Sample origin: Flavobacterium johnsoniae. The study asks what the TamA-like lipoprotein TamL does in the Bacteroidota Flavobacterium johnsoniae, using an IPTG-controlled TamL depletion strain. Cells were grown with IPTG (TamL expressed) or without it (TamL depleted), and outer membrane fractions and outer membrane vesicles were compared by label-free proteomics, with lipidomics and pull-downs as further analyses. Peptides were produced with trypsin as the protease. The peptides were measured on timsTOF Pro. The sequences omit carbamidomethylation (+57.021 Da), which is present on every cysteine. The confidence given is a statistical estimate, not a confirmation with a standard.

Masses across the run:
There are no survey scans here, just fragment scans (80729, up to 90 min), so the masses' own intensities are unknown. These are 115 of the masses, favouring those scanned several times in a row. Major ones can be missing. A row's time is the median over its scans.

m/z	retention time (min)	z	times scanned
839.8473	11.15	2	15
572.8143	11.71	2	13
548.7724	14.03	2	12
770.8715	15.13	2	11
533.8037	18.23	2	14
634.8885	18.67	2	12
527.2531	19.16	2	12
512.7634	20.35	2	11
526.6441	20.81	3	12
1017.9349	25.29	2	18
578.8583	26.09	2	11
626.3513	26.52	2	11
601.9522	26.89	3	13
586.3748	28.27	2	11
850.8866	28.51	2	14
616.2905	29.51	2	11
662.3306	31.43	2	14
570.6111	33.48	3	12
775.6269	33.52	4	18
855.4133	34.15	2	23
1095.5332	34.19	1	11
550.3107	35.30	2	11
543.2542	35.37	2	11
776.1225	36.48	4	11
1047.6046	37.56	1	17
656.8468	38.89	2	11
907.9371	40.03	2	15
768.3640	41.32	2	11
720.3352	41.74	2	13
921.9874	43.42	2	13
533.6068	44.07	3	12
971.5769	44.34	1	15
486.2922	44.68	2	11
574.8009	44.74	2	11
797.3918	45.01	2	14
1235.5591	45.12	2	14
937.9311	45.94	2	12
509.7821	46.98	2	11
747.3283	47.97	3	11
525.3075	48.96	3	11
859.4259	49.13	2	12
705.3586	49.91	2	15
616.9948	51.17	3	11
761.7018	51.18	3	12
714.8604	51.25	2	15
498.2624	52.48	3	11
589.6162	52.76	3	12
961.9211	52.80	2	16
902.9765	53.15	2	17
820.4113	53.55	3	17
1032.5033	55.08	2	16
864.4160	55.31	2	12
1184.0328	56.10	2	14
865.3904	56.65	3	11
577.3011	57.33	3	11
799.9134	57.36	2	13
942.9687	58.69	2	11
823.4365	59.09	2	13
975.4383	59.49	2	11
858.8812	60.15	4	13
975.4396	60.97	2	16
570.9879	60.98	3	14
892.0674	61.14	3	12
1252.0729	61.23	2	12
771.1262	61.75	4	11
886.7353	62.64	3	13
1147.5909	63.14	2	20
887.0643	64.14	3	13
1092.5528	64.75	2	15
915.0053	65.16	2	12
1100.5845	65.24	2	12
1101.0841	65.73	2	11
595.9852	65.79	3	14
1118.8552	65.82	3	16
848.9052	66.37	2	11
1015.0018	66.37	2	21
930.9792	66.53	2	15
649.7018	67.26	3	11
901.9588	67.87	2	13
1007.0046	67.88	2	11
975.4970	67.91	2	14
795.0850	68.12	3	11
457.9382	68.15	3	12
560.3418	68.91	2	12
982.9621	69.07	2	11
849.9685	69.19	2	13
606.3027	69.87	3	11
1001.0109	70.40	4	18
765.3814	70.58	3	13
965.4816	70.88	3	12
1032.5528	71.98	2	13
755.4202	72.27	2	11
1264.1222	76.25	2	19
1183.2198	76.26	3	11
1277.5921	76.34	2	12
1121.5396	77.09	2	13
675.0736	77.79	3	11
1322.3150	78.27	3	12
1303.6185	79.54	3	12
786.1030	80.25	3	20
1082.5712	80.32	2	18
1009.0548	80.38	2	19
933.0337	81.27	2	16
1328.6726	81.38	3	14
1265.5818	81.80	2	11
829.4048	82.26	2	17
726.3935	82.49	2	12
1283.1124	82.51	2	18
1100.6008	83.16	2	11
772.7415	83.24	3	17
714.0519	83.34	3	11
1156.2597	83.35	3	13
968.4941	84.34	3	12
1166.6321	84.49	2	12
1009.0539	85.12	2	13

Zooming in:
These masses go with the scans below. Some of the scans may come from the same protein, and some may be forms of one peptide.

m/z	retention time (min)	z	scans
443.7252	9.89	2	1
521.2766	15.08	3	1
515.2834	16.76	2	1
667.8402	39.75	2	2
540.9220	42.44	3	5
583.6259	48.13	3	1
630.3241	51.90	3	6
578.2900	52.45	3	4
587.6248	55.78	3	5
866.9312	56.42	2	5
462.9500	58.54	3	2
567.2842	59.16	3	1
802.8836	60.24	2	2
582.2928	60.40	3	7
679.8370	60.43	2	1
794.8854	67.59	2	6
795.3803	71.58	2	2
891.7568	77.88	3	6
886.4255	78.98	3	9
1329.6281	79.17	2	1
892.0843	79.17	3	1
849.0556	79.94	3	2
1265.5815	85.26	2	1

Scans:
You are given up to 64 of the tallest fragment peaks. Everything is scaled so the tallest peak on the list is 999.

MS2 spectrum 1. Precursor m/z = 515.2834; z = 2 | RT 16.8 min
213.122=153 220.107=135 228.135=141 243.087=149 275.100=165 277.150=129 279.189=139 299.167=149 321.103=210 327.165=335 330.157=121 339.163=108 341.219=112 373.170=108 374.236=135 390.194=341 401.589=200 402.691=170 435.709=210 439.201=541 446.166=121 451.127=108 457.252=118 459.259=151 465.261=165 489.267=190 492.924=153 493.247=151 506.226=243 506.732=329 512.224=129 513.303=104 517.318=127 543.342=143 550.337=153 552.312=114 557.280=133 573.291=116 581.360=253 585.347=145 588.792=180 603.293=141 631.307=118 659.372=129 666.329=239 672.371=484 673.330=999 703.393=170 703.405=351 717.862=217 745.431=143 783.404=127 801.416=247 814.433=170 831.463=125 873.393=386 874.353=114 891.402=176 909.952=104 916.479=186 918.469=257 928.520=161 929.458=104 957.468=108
Interpreted peaks:
390.194 → y3
489.267 → y4
703.393 → y6
831.463 → y7
928.520 → y8
327.165 → b3
373.170 → y3-17
814.433 → y7-17
299.167 → a3
Assignment: TPQTLVQDK - good, 90%

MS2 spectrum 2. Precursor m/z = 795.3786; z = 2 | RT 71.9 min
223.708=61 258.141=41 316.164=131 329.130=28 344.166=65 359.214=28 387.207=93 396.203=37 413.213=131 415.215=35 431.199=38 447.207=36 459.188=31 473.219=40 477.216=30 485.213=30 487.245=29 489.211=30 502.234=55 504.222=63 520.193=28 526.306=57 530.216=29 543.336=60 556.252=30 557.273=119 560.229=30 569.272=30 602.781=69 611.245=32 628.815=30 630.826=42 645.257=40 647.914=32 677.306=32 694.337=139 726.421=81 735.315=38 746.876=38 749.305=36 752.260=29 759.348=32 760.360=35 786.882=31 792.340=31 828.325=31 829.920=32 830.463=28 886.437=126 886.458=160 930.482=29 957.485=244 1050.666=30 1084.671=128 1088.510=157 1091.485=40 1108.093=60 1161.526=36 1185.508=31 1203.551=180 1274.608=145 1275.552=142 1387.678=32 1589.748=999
Interpreted peaks:
413.213 → y3
526.306 → y4
726.421 → y6
886.437 → y7
957.485 → y8
1088.510 → y9
1203.551 → y10
1274.608 → y11
1387.678 → y12
694.337 → y12^2
316.164 → b3
387.207 → b4
502.234 → b5
485.213 → b5-17
359.214 → a4
1589.748 → parent
431.199 → int(MLAN(deam))
Assignment: AMLAN(deam)MACSLIEHK - firm, 99%

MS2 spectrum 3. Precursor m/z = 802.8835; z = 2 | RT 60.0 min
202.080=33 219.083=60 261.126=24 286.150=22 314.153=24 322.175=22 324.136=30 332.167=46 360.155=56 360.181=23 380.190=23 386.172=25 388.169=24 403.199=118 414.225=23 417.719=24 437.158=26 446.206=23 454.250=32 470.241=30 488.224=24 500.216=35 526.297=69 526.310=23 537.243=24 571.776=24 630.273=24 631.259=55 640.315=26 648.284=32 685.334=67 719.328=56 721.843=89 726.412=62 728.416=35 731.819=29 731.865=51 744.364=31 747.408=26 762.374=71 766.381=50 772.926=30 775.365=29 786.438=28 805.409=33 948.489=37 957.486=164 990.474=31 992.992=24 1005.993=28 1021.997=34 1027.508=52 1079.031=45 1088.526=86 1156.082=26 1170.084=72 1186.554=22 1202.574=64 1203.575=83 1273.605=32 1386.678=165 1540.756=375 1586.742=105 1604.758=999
Relative to scan 2, the neutral mass is about 15.01 Da heavier. The peaks in common include scan 2's y4, y6, y8 and y9.
Interpreted peaks:
526.297 → y4
726.412 → y6
957.486 → y8
1088.526 → y9
1202.574 → y10
1273.605 → y11
1386.678 → y12
219.083 → b2
332.167 → b3
403.199 → b4
648.284 → b6
719.328 → b7
470.241 → y8-18^2
685.334 → y12-17^2
314.153 → b3-18
500.216 → b5-17
630.273 → b6-18
631.259 → b6-17
1604.758 → parent
446.206 → int(M(ox)LAN)
1203.575 → y10 M+1
Assignment: AM(ox)LANMACSLIEHK - firm, 99%

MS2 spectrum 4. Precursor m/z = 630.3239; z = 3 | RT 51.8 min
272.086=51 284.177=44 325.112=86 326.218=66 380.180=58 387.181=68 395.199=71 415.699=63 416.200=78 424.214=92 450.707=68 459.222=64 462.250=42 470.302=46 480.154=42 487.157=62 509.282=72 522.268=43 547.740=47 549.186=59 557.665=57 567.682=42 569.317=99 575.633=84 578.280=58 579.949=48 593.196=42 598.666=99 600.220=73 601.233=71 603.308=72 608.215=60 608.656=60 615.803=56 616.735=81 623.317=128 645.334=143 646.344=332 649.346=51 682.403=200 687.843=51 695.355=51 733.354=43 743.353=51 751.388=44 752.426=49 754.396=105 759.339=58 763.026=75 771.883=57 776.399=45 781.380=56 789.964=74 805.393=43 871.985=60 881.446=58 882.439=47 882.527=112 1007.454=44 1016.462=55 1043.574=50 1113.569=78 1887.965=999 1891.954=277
Interpreted peaks:
569.317 → y4
682.403 → y5
882.527 → y7
1113.569 → y9
771.883 → y13^2
645.334 → b6
424.214 → b8^2
1007.454 → b9
547.740 → b10^2
759.339 → b7-17
380.180 → b7-17^2
415.699 → b8-17^2
Assignment: KAM(ox)LANMACSLIEHKR - tentative, 60%; or KAMLANM(ox)ACSLIEHKR - tentative, 40%
Too few site-determining ions to place the modification firmly.

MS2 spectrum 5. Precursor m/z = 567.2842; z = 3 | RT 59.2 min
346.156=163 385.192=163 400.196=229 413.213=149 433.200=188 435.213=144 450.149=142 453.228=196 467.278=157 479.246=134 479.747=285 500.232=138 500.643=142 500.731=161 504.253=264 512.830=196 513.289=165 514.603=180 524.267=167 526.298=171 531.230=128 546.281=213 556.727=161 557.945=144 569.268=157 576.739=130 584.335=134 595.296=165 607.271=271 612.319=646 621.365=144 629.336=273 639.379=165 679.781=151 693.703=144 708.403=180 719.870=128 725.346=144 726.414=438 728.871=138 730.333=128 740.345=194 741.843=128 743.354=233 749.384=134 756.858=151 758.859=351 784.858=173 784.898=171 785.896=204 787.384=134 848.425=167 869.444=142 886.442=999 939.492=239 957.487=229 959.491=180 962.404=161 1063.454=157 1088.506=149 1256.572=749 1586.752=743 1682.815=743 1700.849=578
Against scan 3, the neutral mass is about 95.08 Da heavier. Recurring here: scan 3's y4, y6, y8 and y9. Shifted by that mass: scan 3's b6 to 743.354 (b7 here).
Interpreted peaks:
413.213 → y3
526.298 → y4
639.379 → y5
726.414 → y6
886.442 → y7
957.487 → y8
479.246 → y8^2
1088.506 → y9
1256.572 → y11
612.319 → b6
743.354 → b7
531.230 → b10^2
621.365 → y5-18
708.403 → y6-18
435.213 → y7-17^2
741.843 → y13-18^2
595.296 → b6-17
725.346 → b7-18
450.149 → int(MACS)
Assignment: KAMLAN(-nh3)MACSLIEHK - fair, 70%

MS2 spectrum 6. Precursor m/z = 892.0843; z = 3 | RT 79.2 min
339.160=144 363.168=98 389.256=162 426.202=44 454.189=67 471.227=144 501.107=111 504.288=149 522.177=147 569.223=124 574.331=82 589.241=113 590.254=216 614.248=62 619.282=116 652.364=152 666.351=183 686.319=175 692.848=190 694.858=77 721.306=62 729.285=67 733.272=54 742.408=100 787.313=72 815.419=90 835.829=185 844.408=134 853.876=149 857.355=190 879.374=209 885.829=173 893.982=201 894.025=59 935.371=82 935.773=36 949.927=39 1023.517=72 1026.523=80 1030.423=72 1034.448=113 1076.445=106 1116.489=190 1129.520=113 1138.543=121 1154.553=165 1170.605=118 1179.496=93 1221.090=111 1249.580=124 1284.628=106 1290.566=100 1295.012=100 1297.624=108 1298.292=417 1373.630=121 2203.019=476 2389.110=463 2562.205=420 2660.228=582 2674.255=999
Interpreted peaks:
389.256 → y4
504.288 → y5
1023.517 → y9
1170.605 → y10
692.848 → y12^2
2389.110 → y21
471.227 → b5
733.272 → b7
935.371 → b9
1290.566 → b12
1129.520 → y20-17^2
454.189 → b5-17
569.223 → b6-17
787.313 → b8-17
1030.423 → b10-18
2674.255 → parent
Assignment: LGDNADM(ox)AMIELVDFNELYN(deam)GGKK - tentative, 60%; or LGDNADMAM(ox)IELVDFN(deam)ELYNGGKK - speculative, 15%; or LGDNADM(ox)AMIELVDFN(deam)ELYNGGKK - speculative, 10%
Too few site-determining ions to place the modification firmly.

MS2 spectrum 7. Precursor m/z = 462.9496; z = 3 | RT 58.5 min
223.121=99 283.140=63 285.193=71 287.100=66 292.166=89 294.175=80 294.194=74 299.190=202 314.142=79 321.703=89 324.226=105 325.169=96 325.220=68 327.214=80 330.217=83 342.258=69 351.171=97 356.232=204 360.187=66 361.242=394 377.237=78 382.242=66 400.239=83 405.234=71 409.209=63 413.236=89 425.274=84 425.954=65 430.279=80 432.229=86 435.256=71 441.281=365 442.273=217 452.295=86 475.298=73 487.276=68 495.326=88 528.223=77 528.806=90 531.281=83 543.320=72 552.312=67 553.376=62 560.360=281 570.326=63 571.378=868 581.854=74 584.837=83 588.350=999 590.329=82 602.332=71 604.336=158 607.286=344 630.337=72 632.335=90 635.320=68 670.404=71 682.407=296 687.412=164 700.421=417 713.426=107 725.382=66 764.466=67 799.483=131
Interpreted peaks:
361.242 → y3
571.378 → y5
700.421 → y6
799.483 → y7
441.281 → b4
588.350 → b5
687.412 → b6
553.376 → y5-18
682.407 → y6-18
528.806 → y9-18^2
570.326 → b5-18
324.226 → int(PLI)
425.274 → int(PLIT)
Assignment: ALKQFVEPLITK - good, 90%

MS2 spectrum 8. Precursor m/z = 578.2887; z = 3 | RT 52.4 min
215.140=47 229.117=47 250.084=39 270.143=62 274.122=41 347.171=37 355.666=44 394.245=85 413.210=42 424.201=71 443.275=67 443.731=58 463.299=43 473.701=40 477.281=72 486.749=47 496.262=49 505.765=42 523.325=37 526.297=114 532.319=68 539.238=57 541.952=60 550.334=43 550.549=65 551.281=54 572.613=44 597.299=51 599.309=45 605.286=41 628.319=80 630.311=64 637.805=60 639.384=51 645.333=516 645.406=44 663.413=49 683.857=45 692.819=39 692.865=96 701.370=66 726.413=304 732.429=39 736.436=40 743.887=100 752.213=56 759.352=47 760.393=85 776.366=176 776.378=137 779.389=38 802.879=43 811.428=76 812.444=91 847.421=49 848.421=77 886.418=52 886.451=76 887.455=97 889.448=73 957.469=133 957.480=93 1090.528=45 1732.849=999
Against scan 3, the neutral mass is about 128.09 Da heavier. Shared peaks include that scan's y4, y6 and y8. Shifted by that mass: scan 3's b2 to 347.171 (b3 here), b6 to 776.378 (b7 here), b7 to 847.421 (b8 here).
Interpreted peaks:
413.210 → y3
526.297 → y4
639.384 → y5
726.413 → y6
886.451 → y7
443.731 → y7^2
957.480 → y8
802.879 → y14^2
347.171 → b3
645.333 → b6
776.378 → b7
847.421 → b8
628.319 → b6-17
759.352 → b7-17
539.238 → b10-17^2
572.613 → parent-17^3
1732.849 → parent
Assignment: KAM(ox)LANMACSLIEHK - firm, 99%
Apparently also in the isolation window: IHLVSICTPNSFKPTHVTEK (4+), giving b4 463.299, b5 550.334, b6 663.413, y7 811.428

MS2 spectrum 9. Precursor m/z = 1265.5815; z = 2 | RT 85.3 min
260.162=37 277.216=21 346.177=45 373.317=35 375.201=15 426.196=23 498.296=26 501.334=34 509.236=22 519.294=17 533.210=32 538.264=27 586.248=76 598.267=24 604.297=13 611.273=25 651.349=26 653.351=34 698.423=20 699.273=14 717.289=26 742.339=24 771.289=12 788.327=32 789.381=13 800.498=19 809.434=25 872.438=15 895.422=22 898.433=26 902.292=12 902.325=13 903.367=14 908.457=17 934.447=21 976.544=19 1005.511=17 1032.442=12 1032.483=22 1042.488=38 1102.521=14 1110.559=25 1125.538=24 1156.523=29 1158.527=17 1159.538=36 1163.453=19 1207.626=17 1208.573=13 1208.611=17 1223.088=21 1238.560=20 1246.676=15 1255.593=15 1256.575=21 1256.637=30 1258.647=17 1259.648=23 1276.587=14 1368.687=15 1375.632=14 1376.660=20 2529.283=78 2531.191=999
Interpreted peaks:
375.201 → y4
538.264 → y5
651.349 → y6
1156.523 → y10
1255.593 → y11
1368.687 → y12
586.248 → b6
717.289 → b7
788.327 → b8
1032.442 → b10
1238.560 → y11-17
898.433 → y16-17^2
699.273 → b7-18
771.289 → b8-17
1256.575 → parent-17^2
Assignment: LGDNADMAMIELVDFNELYNGGK at M+1 - fair, 65%; or LGDNADMAMIELVDFN(deam)ELYNGGK - speculative, 25%
A deamidated peptide is hard to tell from a heavier isotope of the unmodified one.

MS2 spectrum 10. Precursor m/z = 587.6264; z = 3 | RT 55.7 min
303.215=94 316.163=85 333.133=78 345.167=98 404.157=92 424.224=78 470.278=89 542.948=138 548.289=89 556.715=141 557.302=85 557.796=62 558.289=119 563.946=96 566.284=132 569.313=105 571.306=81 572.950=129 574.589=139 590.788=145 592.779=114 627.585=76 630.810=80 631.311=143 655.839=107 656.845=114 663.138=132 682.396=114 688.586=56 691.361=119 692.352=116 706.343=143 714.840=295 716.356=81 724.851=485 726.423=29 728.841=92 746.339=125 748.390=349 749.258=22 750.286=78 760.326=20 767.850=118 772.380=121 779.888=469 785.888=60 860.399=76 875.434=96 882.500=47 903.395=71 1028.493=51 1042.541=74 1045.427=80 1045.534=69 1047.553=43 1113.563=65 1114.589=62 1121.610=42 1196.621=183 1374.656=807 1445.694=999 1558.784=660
Against scan 2, this peptide measures about 171.11 Da heavier. Recurring here: scan 2's b3. Shifted by that mass, divided by the ion's charge: scan 2's y10 to 1374.656 (y11 here), y11 to 1445.694 (y12 here), y12 to 1558.784 (y13 here), y12^2 to 779.888 (y13^2 here).
Interpreted peaks:
303.215 → y2
569.313 → y4
682.396 → y5
882.500 → y7
1042.541 → y8
1113.563 → y9
557.302 → y9^2
630.810 → y10^2
1374.656 → y11
1445.694 → y12
1558.784 → y13
779.888 → y13^2
563.946 → y14^3
316.163 → b3
548.289 → y9-18^2
1196.621 → y10-64
714.840 → y12-17^2
404.157 → int(ANM(ox)A)
Assignment: AMLANM(ox)ACSLIEHKR - firm, 99%

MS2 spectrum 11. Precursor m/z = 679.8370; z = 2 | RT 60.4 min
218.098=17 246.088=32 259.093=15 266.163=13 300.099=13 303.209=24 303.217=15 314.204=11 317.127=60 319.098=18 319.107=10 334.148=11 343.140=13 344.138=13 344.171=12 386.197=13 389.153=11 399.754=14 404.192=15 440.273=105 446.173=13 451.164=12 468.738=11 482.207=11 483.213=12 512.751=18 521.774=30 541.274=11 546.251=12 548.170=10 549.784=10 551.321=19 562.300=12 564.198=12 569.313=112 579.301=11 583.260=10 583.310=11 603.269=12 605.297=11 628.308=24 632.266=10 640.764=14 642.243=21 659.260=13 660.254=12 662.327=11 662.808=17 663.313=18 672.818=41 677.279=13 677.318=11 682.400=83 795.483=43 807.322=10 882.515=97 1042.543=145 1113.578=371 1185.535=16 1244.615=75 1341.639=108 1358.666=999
Compared with scan 10, this peptide measures about 402.20 Da lighter. Shared peaks include scan 10's y2, y4, y5, y7, y8 and y9.
Interpreted peaks:
303.217 → y2
440.273 → y3
569.313 → y4
682.400 → y5
795.483 → y6
882.515 → y7
1042.543 → y8
521.774 → y8^2
1113.578 → y9
1244.615 → y10
246.088 → b2
317.127 → b3
564.198 → b5
677.279 → b6
300.099 → b3-17
659.260 → b6-18
660.254 → b6-17
218.098 → a2
1358.666 → parent
266.163 → int(HK)
319.107 → int(ACS)
Assignment: NMACSLIEHKR - firm, 99%

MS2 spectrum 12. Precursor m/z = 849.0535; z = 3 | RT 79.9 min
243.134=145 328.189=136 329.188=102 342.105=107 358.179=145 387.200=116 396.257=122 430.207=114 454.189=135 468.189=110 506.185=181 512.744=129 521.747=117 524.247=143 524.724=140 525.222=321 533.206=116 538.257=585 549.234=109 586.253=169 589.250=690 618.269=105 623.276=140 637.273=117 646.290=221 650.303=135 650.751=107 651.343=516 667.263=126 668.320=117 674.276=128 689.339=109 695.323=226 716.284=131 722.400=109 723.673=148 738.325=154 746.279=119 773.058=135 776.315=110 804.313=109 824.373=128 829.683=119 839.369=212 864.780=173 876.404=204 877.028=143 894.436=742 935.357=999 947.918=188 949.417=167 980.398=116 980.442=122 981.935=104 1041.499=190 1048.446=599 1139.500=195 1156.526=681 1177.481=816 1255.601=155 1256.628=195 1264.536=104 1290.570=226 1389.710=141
Interpreted peaks:
538.257 → y5
651.343 → y6
894.436 → y8
1041.499 → y9
1156.526 → y10
1255.601 → y11
586.253 → b6
804.313 → b8
935.357 → b9
1048.446 → b10
1177.481 → b11
1290.570 → b12
358.179 → y4-17
876.404 → y8-18
512.744 → y9-17^2
1139.500 → y10-17
454.189 → b5-17
243.134 → int(IE)
328.189 → int(LVD)
506.185 → int(DFNE)
Assignment: LGDNADM(ox)AMIELVDFNELYNGGK - fair, 75%; or LGDNADMAM(ox)IELVDFNELYNGGK - speculative, 20%
Too few site-determining ions to place the modification firmly.

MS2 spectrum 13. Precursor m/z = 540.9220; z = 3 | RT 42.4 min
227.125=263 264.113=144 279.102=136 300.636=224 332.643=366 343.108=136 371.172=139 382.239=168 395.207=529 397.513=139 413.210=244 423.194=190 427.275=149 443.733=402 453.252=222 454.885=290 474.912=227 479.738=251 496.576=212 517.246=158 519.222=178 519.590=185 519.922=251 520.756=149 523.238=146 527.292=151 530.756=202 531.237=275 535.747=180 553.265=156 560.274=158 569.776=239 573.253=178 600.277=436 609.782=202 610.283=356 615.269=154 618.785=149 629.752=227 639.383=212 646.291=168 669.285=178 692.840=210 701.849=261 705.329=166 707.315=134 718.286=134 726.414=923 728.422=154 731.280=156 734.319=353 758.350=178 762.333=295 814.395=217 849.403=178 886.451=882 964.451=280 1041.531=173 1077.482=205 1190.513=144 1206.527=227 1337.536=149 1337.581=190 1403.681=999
Relative to scan 8, the neutral mass is about 112.10 Da lighter. The peaks in common include scan 8's y3, y5, y6, y7 and y7^2.
Interpreted peaks:
413.210 → y3
639.383 → y5
726.414 → y6
886.451 → y7
443.733 → y7^2
609.782 → y10^2
701.849 → y12^2
517.246 → b5
1337.581 → b12
395.207 → y3-18
692.840 → y12-18^2
600.277 → b6-64
718.286 → b7-17
519.590 → parent-64^3
519.922 → parent-64^3 M+1
Assignment: AM(ox)LANM(ox)ACSLIEHK - firm, 99%

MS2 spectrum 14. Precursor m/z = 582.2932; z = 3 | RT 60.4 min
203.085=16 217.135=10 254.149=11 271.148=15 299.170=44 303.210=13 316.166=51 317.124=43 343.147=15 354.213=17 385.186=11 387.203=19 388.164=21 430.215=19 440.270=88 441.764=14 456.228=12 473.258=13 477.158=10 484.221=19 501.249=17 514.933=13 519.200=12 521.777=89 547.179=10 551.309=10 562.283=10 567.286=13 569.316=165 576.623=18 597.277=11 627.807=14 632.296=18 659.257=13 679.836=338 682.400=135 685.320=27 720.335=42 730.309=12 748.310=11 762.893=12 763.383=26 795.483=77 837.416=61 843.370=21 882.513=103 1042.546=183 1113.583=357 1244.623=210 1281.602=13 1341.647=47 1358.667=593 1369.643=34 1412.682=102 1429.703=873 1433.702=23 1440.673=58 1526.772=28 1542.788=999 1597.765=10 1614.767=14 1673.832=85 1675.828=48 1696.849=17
Compared with scan 10, the neutral mass is about 16.00 Da lighter. Shared peaks include that scan's b3, y2, y4, y5, y7, y8 and y9. Shifted by that mass: that scan's y11 to 1358.667, y12 to 1429.703, y13 to 1542.788.
Interpreted peaks:
303.210 → y2
440.270 → y3
569.316 → y4
682.400 → y5
795.483 → y6
882.513 → y7
441.764 → y7^2
1042.546 → y8
521.777 → y8^2
1113.583 → y9
1244.623 → y10
1358.667 → y11
679.836 → y11^2
1429.703 → y12
1542.788 → y13
514.933 → y13^3
1673.832 → y14
837.416 → y14^2
203.085 → b2
316.166 → b3
387.203 → b4
501.249 → b5
551.309 → y4-18
1341.647 → y11-17
1412.682 → y12-17
762.893 → y13-18^2
763.383 → y13-17^2
484.221 → b5-17
685.320 → b7-18
576.623 → parent-17^3
299.170 → int(LAN)
388.164 → int(ANMA)
477.158 → int(NMAC)
Assignment: AMLANMACSLIEHKR - firm, 99%

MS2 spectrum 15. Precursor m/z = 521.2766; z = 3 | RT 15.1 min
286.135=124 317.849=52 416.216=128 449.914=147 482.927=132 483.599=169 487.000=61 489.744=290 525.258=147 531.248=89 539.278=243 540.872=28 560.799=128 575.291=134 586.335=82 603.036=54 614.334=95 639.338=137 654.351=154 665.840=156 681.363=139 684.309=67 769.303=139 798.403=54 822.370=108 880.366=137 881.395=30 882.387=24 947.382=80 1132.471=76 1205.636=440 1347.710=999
Interpreted peaks:
489.744 → y9^2
539.278 → y10^2
1205.636 → y11
1347.710 → y13
482.927 → y14^3
286.135 → b3
665.840 → y13-17^2
Assignment: DVAAKVGDRPGGYTR - good, 90%

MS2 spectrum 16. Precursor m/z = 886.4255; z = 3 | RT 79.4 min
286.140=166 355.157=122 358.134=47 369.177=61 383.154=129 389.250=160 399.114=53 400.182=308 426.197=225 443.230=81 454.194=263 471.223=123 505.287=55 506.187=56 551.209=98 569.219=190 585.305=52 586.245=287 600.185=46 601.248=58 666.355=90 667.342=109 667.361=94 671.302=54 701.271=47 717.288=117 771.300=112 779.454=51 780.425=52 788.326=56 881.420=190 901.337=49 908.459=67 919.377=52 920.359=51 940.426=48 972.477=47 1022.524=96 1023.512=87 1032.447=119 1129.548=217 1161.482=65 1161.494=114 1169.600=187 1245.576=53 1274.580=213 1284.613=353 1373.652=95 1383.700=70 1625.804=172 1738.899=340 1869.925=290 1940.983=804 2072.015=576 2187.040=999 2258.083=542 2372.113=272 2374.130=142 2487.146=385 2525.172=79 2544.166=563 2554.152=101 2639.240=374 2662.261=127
Interpreted peaks:
389.250 → y4
666.355 → y6
779.454 → y7
1022.524 → y9
1169.600 → y10
585.305 → y10^2
1284.613 → y11
1383.700 → y12
1625.804 → y14
1738.899 → y15
1869.925 → y16
1940.983 → y17
2072.015 → y18
2187.040 → y19
2258.083 → y20
1129.548 → y20^2
2372.113 → y21
2487.146 → y22
2544.166 → y23
286.140 → b3
400.182 → b4
471.223 → b5
586.245 → b6
717.288 → b7
788.326 → b8
919.377 → b9
1032.447 → b10
1161.494 → b11
1274.580 → b12
1373.652 → b13
383.154 → b4-17
454.194 → b5-17
569.219 → b6-17
771.300 → b8-17
901.337 → b9-18
358.134 → int(GDNA)
506.187 → int(DFNE)
Assignment: LGDNADMAMIELVDFNELYNGGKK - firm, 99%

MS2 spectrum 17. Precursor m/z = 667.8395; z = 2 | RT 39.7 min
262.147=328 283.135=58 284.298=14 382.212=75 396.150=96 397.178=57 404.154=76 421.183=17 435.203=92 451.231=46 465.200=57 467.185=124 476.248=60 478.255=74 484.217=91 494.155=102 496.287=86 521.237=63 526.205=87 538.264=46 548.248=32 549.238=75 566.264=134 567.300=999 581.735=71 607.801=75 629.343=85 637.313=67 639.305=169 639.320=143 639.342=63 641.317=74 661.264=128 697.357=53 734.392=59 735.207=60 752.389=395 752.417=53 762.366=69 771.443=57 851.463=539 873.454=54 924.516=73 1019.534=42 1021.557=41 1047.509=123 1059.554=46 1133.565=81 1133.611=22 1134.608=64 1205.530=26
Interpreted peaks:
262.147 → y2
476.248 → y4
639.305 → y5
752.389 → y6
851.463 → y7
1133.611 → y10
567.300 → y10^2
484.217 → b5
734.392 → y6-18
1019.534 → y9-17
396.150 → b4-17
467.185 → b5-17
566.264 → b6-17
382.212 → int(PNAV)
465.200 → int(YVDS)
Assignment: SNPNAVLYVDSR - firm, 99%

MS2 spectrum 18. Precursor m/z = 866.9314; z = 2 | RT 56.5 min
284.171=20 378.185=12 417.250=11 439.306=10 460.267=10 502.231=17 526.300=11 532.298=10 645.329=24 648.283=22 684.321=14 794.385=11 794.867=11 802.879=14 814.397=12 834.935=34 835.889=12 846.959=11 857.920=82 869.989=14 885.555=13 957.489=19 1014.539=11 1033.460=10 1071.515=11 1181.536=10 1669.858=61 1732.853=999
The same neutral mass as scan 8, at another charge, but 4 min later. Shared peaks include scan 8's b6, y4, y8 and y14^2.
Interpreted peaks:
284.171 → y2
526.300 → y4
957.489 → y8
802.879 → y14^2
460.267 → b4
645.329 → b6
1071.515 → y9-17
794.385 → y14-17^2
834.935 → parent-64^2
857.920 → parent-18^2
1732.853 → parent
Assignment: KAM(ox)LANMACSLIEHK - good, 85%

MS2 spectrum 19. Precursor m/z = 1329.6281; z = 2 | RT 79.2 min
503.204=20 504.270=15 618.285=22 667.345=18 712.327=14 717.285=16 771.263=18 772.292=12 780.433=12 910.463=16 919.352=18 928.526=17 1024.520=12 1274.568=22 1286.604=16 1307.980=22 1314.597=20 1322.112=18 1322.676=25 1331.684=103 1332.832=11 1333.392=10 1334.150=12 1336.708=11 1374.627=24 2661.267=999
Against scan 16, the neutral mass is about 0.99 Da heavier. Recurring here: that scan's b7 and b12. Shifted by that mass: that scan's y6 to 667.345, y7 to 780.433.
Interpreted peaks:
504.270 → y5
667.345 → y6
780.433 → y7
717.285 → b7
919.352 → b9
1274.568 → b12
Assignment: LGDNADMAMIELVDFNELYN(deam)GGKK - fair, 75%

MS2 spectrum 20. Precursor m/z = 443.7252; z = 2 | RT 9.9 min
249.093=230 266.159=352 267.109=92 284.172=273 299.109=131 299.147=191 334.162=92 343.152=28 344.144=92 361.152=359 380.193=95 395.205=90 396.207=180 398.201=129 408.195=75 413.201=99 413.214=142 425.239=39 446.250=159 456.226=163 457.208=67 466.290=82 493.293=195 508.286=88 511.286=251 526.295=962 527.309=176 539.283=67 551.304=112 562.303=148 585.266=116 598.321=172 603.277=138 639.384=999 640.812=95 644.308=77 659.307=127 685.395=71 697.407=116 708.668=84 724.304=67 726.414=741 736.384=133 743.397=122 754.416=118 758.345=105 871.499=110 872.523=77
Relative to scan 2, this peptide measures about 703.31 Da lighter. Recurring here: that scan's y3, y4 and y6.
Interpreted peaks:
284.172 → y2
413.214 → y3
526.295 → y4
639.384 → y5
726.414 → y6
361.152 → b3
603.277 → b5
266.159 → y2-18
395.205 → y3-18
508.286 → y4-18
456.226 → b4-18
585.266 → b5-18
267.109 → int(EH)
380.193 → int(IEH)
Assignment: CSLIEHK - firm, 99%

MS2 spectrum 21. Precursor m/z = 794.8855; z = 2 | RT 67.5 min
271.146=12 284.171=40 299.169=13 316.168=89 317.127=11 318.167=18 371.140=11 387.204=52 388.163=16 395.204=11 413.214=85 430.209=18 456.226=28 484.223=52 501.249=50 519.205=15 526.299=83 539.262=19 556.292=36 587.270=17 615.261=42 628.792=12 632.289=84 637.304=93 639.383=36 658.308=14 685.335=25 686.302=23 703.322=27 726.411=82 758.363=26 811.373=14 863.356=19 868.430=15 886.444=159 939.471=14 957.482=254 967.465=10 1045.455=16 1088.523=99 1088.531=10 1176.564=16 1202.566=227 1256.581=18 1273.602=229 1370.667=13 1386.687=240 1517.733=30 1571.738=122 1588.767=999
Compared with scan 2, this peptide measures about 0.99 Da lighter. Recurring here: that scan's b3, b4, y3, y4, y6, y7, y8 and y9. Moved by the same mass: scan 2's b5 to 501.249, y10 to 1202.566, y11 to 1273.602, y12 to 1386.687.
Interpreted peaks:
284.171 → y2
413.214 → y3
526.299 → y4
639.383 → y5
726.411 → y6
886.444 → y7
957.482 → y8
1088.523 → y9
1202.566 → y10
1273.602 → y11
637.304 → y11^2
1386.687 → y12
1517.733 → y13
316.168 → b3
387.204 → b4
501.249 → b5
632.289 → b6
703.322 → b7
863.356 → b8
1176.564 → b11
395.204 → y3-18
868.430 → y7-18
939.471 → y8-18
1256.581 → y11-17
628.792 → y11-17^2
685.335 → y12-17^2
484.223 → b5-17
615.261 → b6-17
686.302 → b7-17
1045.455 → b10-18
1588.767 → parent
299.169 → int(LAN)
317.127 → int(ANM)
388.163 → int(ANMA)
430.209 → int(MLAN)
Assignment: AMLANMACSLIEHK - firm, 99%

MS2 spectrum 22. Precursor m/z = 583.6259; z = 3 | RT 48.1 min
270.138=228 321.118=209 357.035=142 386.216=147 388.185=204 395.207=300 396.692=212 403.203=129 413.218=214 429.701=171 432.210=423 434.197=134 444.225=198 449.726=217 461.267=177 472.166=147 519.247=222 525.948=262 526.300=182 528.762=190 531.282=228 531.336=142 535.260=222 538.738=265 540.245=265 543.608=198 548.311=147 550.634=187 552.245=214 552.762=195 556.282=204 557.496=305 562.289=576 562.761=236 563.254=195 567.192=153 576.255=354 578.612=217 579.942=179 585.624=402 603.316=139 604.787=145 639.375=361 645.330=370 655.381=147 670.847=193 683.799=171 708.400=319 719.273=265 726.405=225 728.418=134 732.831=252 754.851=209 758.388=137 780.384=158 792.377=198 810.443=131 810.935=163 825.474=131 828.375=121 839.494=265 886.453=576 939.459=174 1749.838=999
Compared with scan 8, this peptide measures about 16.01 Da heavier. Recurring here: that scan's b6, y3, y4, y5, y6 and y7. Shifted by that mass: scan 8's b7 to 792.377.
Interpreted peaks:
413.218 → y3
526.300 → y4
639.375 → y5
726.405 → y6
886.453 → y7
552.762 → y9^2
645.330 → b6
792.377 → b7
396.692 → b7^2
432.210 → b8^2
395.207 → y3-18
708.400 → y6-18
939.459 → y8-18
388.185 → b7-17^2
562.289 → parent-64^3
403.203 → int(AM(ox)LA)
Assignment: KAM(ox)LANM(ox)ACSLIEHK - good, 90%

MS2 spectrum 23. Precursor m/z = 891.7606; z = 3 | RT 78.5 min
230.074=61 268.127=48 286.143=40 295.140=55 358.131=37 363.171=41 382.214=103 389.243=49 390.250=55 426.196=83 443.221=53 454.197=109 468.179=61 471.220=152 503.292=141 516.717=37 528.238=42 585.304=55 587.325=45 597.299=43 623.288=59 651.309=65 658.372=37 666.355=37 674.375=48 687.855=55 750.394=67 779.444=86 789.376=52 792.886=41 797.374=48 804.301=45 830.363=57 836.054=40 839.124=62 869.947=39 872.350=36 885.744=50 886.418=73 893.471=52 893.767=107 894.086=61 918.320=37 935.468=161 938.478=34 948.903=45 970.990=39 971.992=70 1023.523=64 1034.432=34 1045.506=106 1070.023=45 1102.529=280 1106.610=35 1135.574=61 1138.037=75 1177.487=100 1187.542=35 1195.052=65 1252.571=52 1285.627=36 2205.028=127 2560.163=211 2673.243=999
Relative to scan 16, the neutral mass is about 16.01 Da heavier. The peaks in common include scan 16's b3, b5, y4, y6, y7 and y10^2. Shifted by that mass: scan 16's b11 to 1177.487, y23 to 2560.163.
Interpreted peaks:
389.243 → y4
503.292 → y5
666.355 → y6
779.444 → y7
585.304 → y10^2
869.947 → y15^2
935.468 → y16^2
970.990 → y17^2
2560.163 → y23
286.143 → b3
471.220 → b5
1177.487 → b11
268.127 → b3-18
454.197 → b5-17
918.320 → b9-17
443.221 → a5
885.744 → parent-18^3
2673.243 → parent
Assignment: LGDNADM(ox)AMIELVDFNELYNGGKK - good, 95%

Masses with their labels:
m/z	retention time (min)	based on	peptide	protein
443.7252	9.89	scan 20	CSLIEHK	rplQ
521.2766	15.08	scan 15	DVAAKVGDRPGGYTR	rplQ
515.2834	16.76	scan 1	TPQTLVQDK	Translocation and assembly module TamB C-terminal domain-containing protein (A5FIP0)
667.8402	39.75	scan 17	SNPNAVLYVDSR	Translocation and assembly module TamB C-terminal domain-containing protein (A5FIP0)
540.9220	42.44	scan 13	AM(ox)LANM(ox)ACSLIEHK	rplQ
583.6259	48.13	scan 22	KAM(ox)LANM(ox)ACSLIEHK	rplQ
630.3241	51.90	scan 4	KAM(ox)LANMACSLIEHKR (site uncertain)	rplQ
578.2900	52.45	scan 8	KAM(ox)LANMACSLIEHK	rplQ
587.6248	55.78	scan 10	AMLANM(ox)ACSLIEHKR	rplQ
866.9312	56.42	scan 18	KAM(ox)LANMACSLIEHK	rplQ
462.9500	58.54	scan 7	ALKQFVEPLITK	rplQ
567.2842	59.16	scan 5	KAMLAN(-nh3)MACSLIEHK (uncertain)	rplQ, if the peptide is right
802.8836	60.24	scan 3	AM(ox)LANMACSLIEHK	rplQ
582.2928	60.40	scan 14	AMLANMACSLIEHKR	rplQ
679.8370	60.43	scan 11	NMACSLIEHKR	rplQ
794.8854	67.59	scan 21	AMLANMACSLIEHK	rplQ
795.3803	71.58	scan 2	AMLAN(deam)MACSLIEHK	rplQ
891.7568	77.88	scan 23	LGDNADM(ox)AMIELVDFNELYNGGKK	rplQ
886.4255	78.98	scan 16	LGDNADMAMIELVDFNELYNGGKK	rplQ
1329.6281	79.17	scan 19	LGDNADMAMIELVDFNELYN(deam)GGKK (uncertain)	rplQ, if the peptide is right
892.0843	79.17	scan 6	LGDNADM(ox)AMIELVDFNELYN(deam)GGKK (site uncertain)	rplQ
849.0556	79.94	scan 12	LGDNADM(ox)AMIELVDFNELYNGGK (site uncertain)	rplQ
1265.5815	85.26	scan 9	LGDNADMAMIELVDFNELYNGGK at M+1 (uncertain)	rplQ

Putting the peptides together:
- Scans 1 and 17: 2 peptides of Translocation and assembly module TamB C-terminal domain-containing protein (Fjoh_1899, A5FIP0). These scans cover residues 414-422 and 471-482 of its 1699 residues.
- Scans 2, 3, 4, 6, 7, 8, 9, 10, 11, 12, 13, 14, 15, 16, 18, 20, 21, 22 and 23: 10 peptides of Large ribosomal subunit protein bL17 (rplQ, A5FN14). These scans cover residues 18-33, 43-54, 82-96 and 104-127 of its 163 residues. Scans 5 and 19 may belong here too.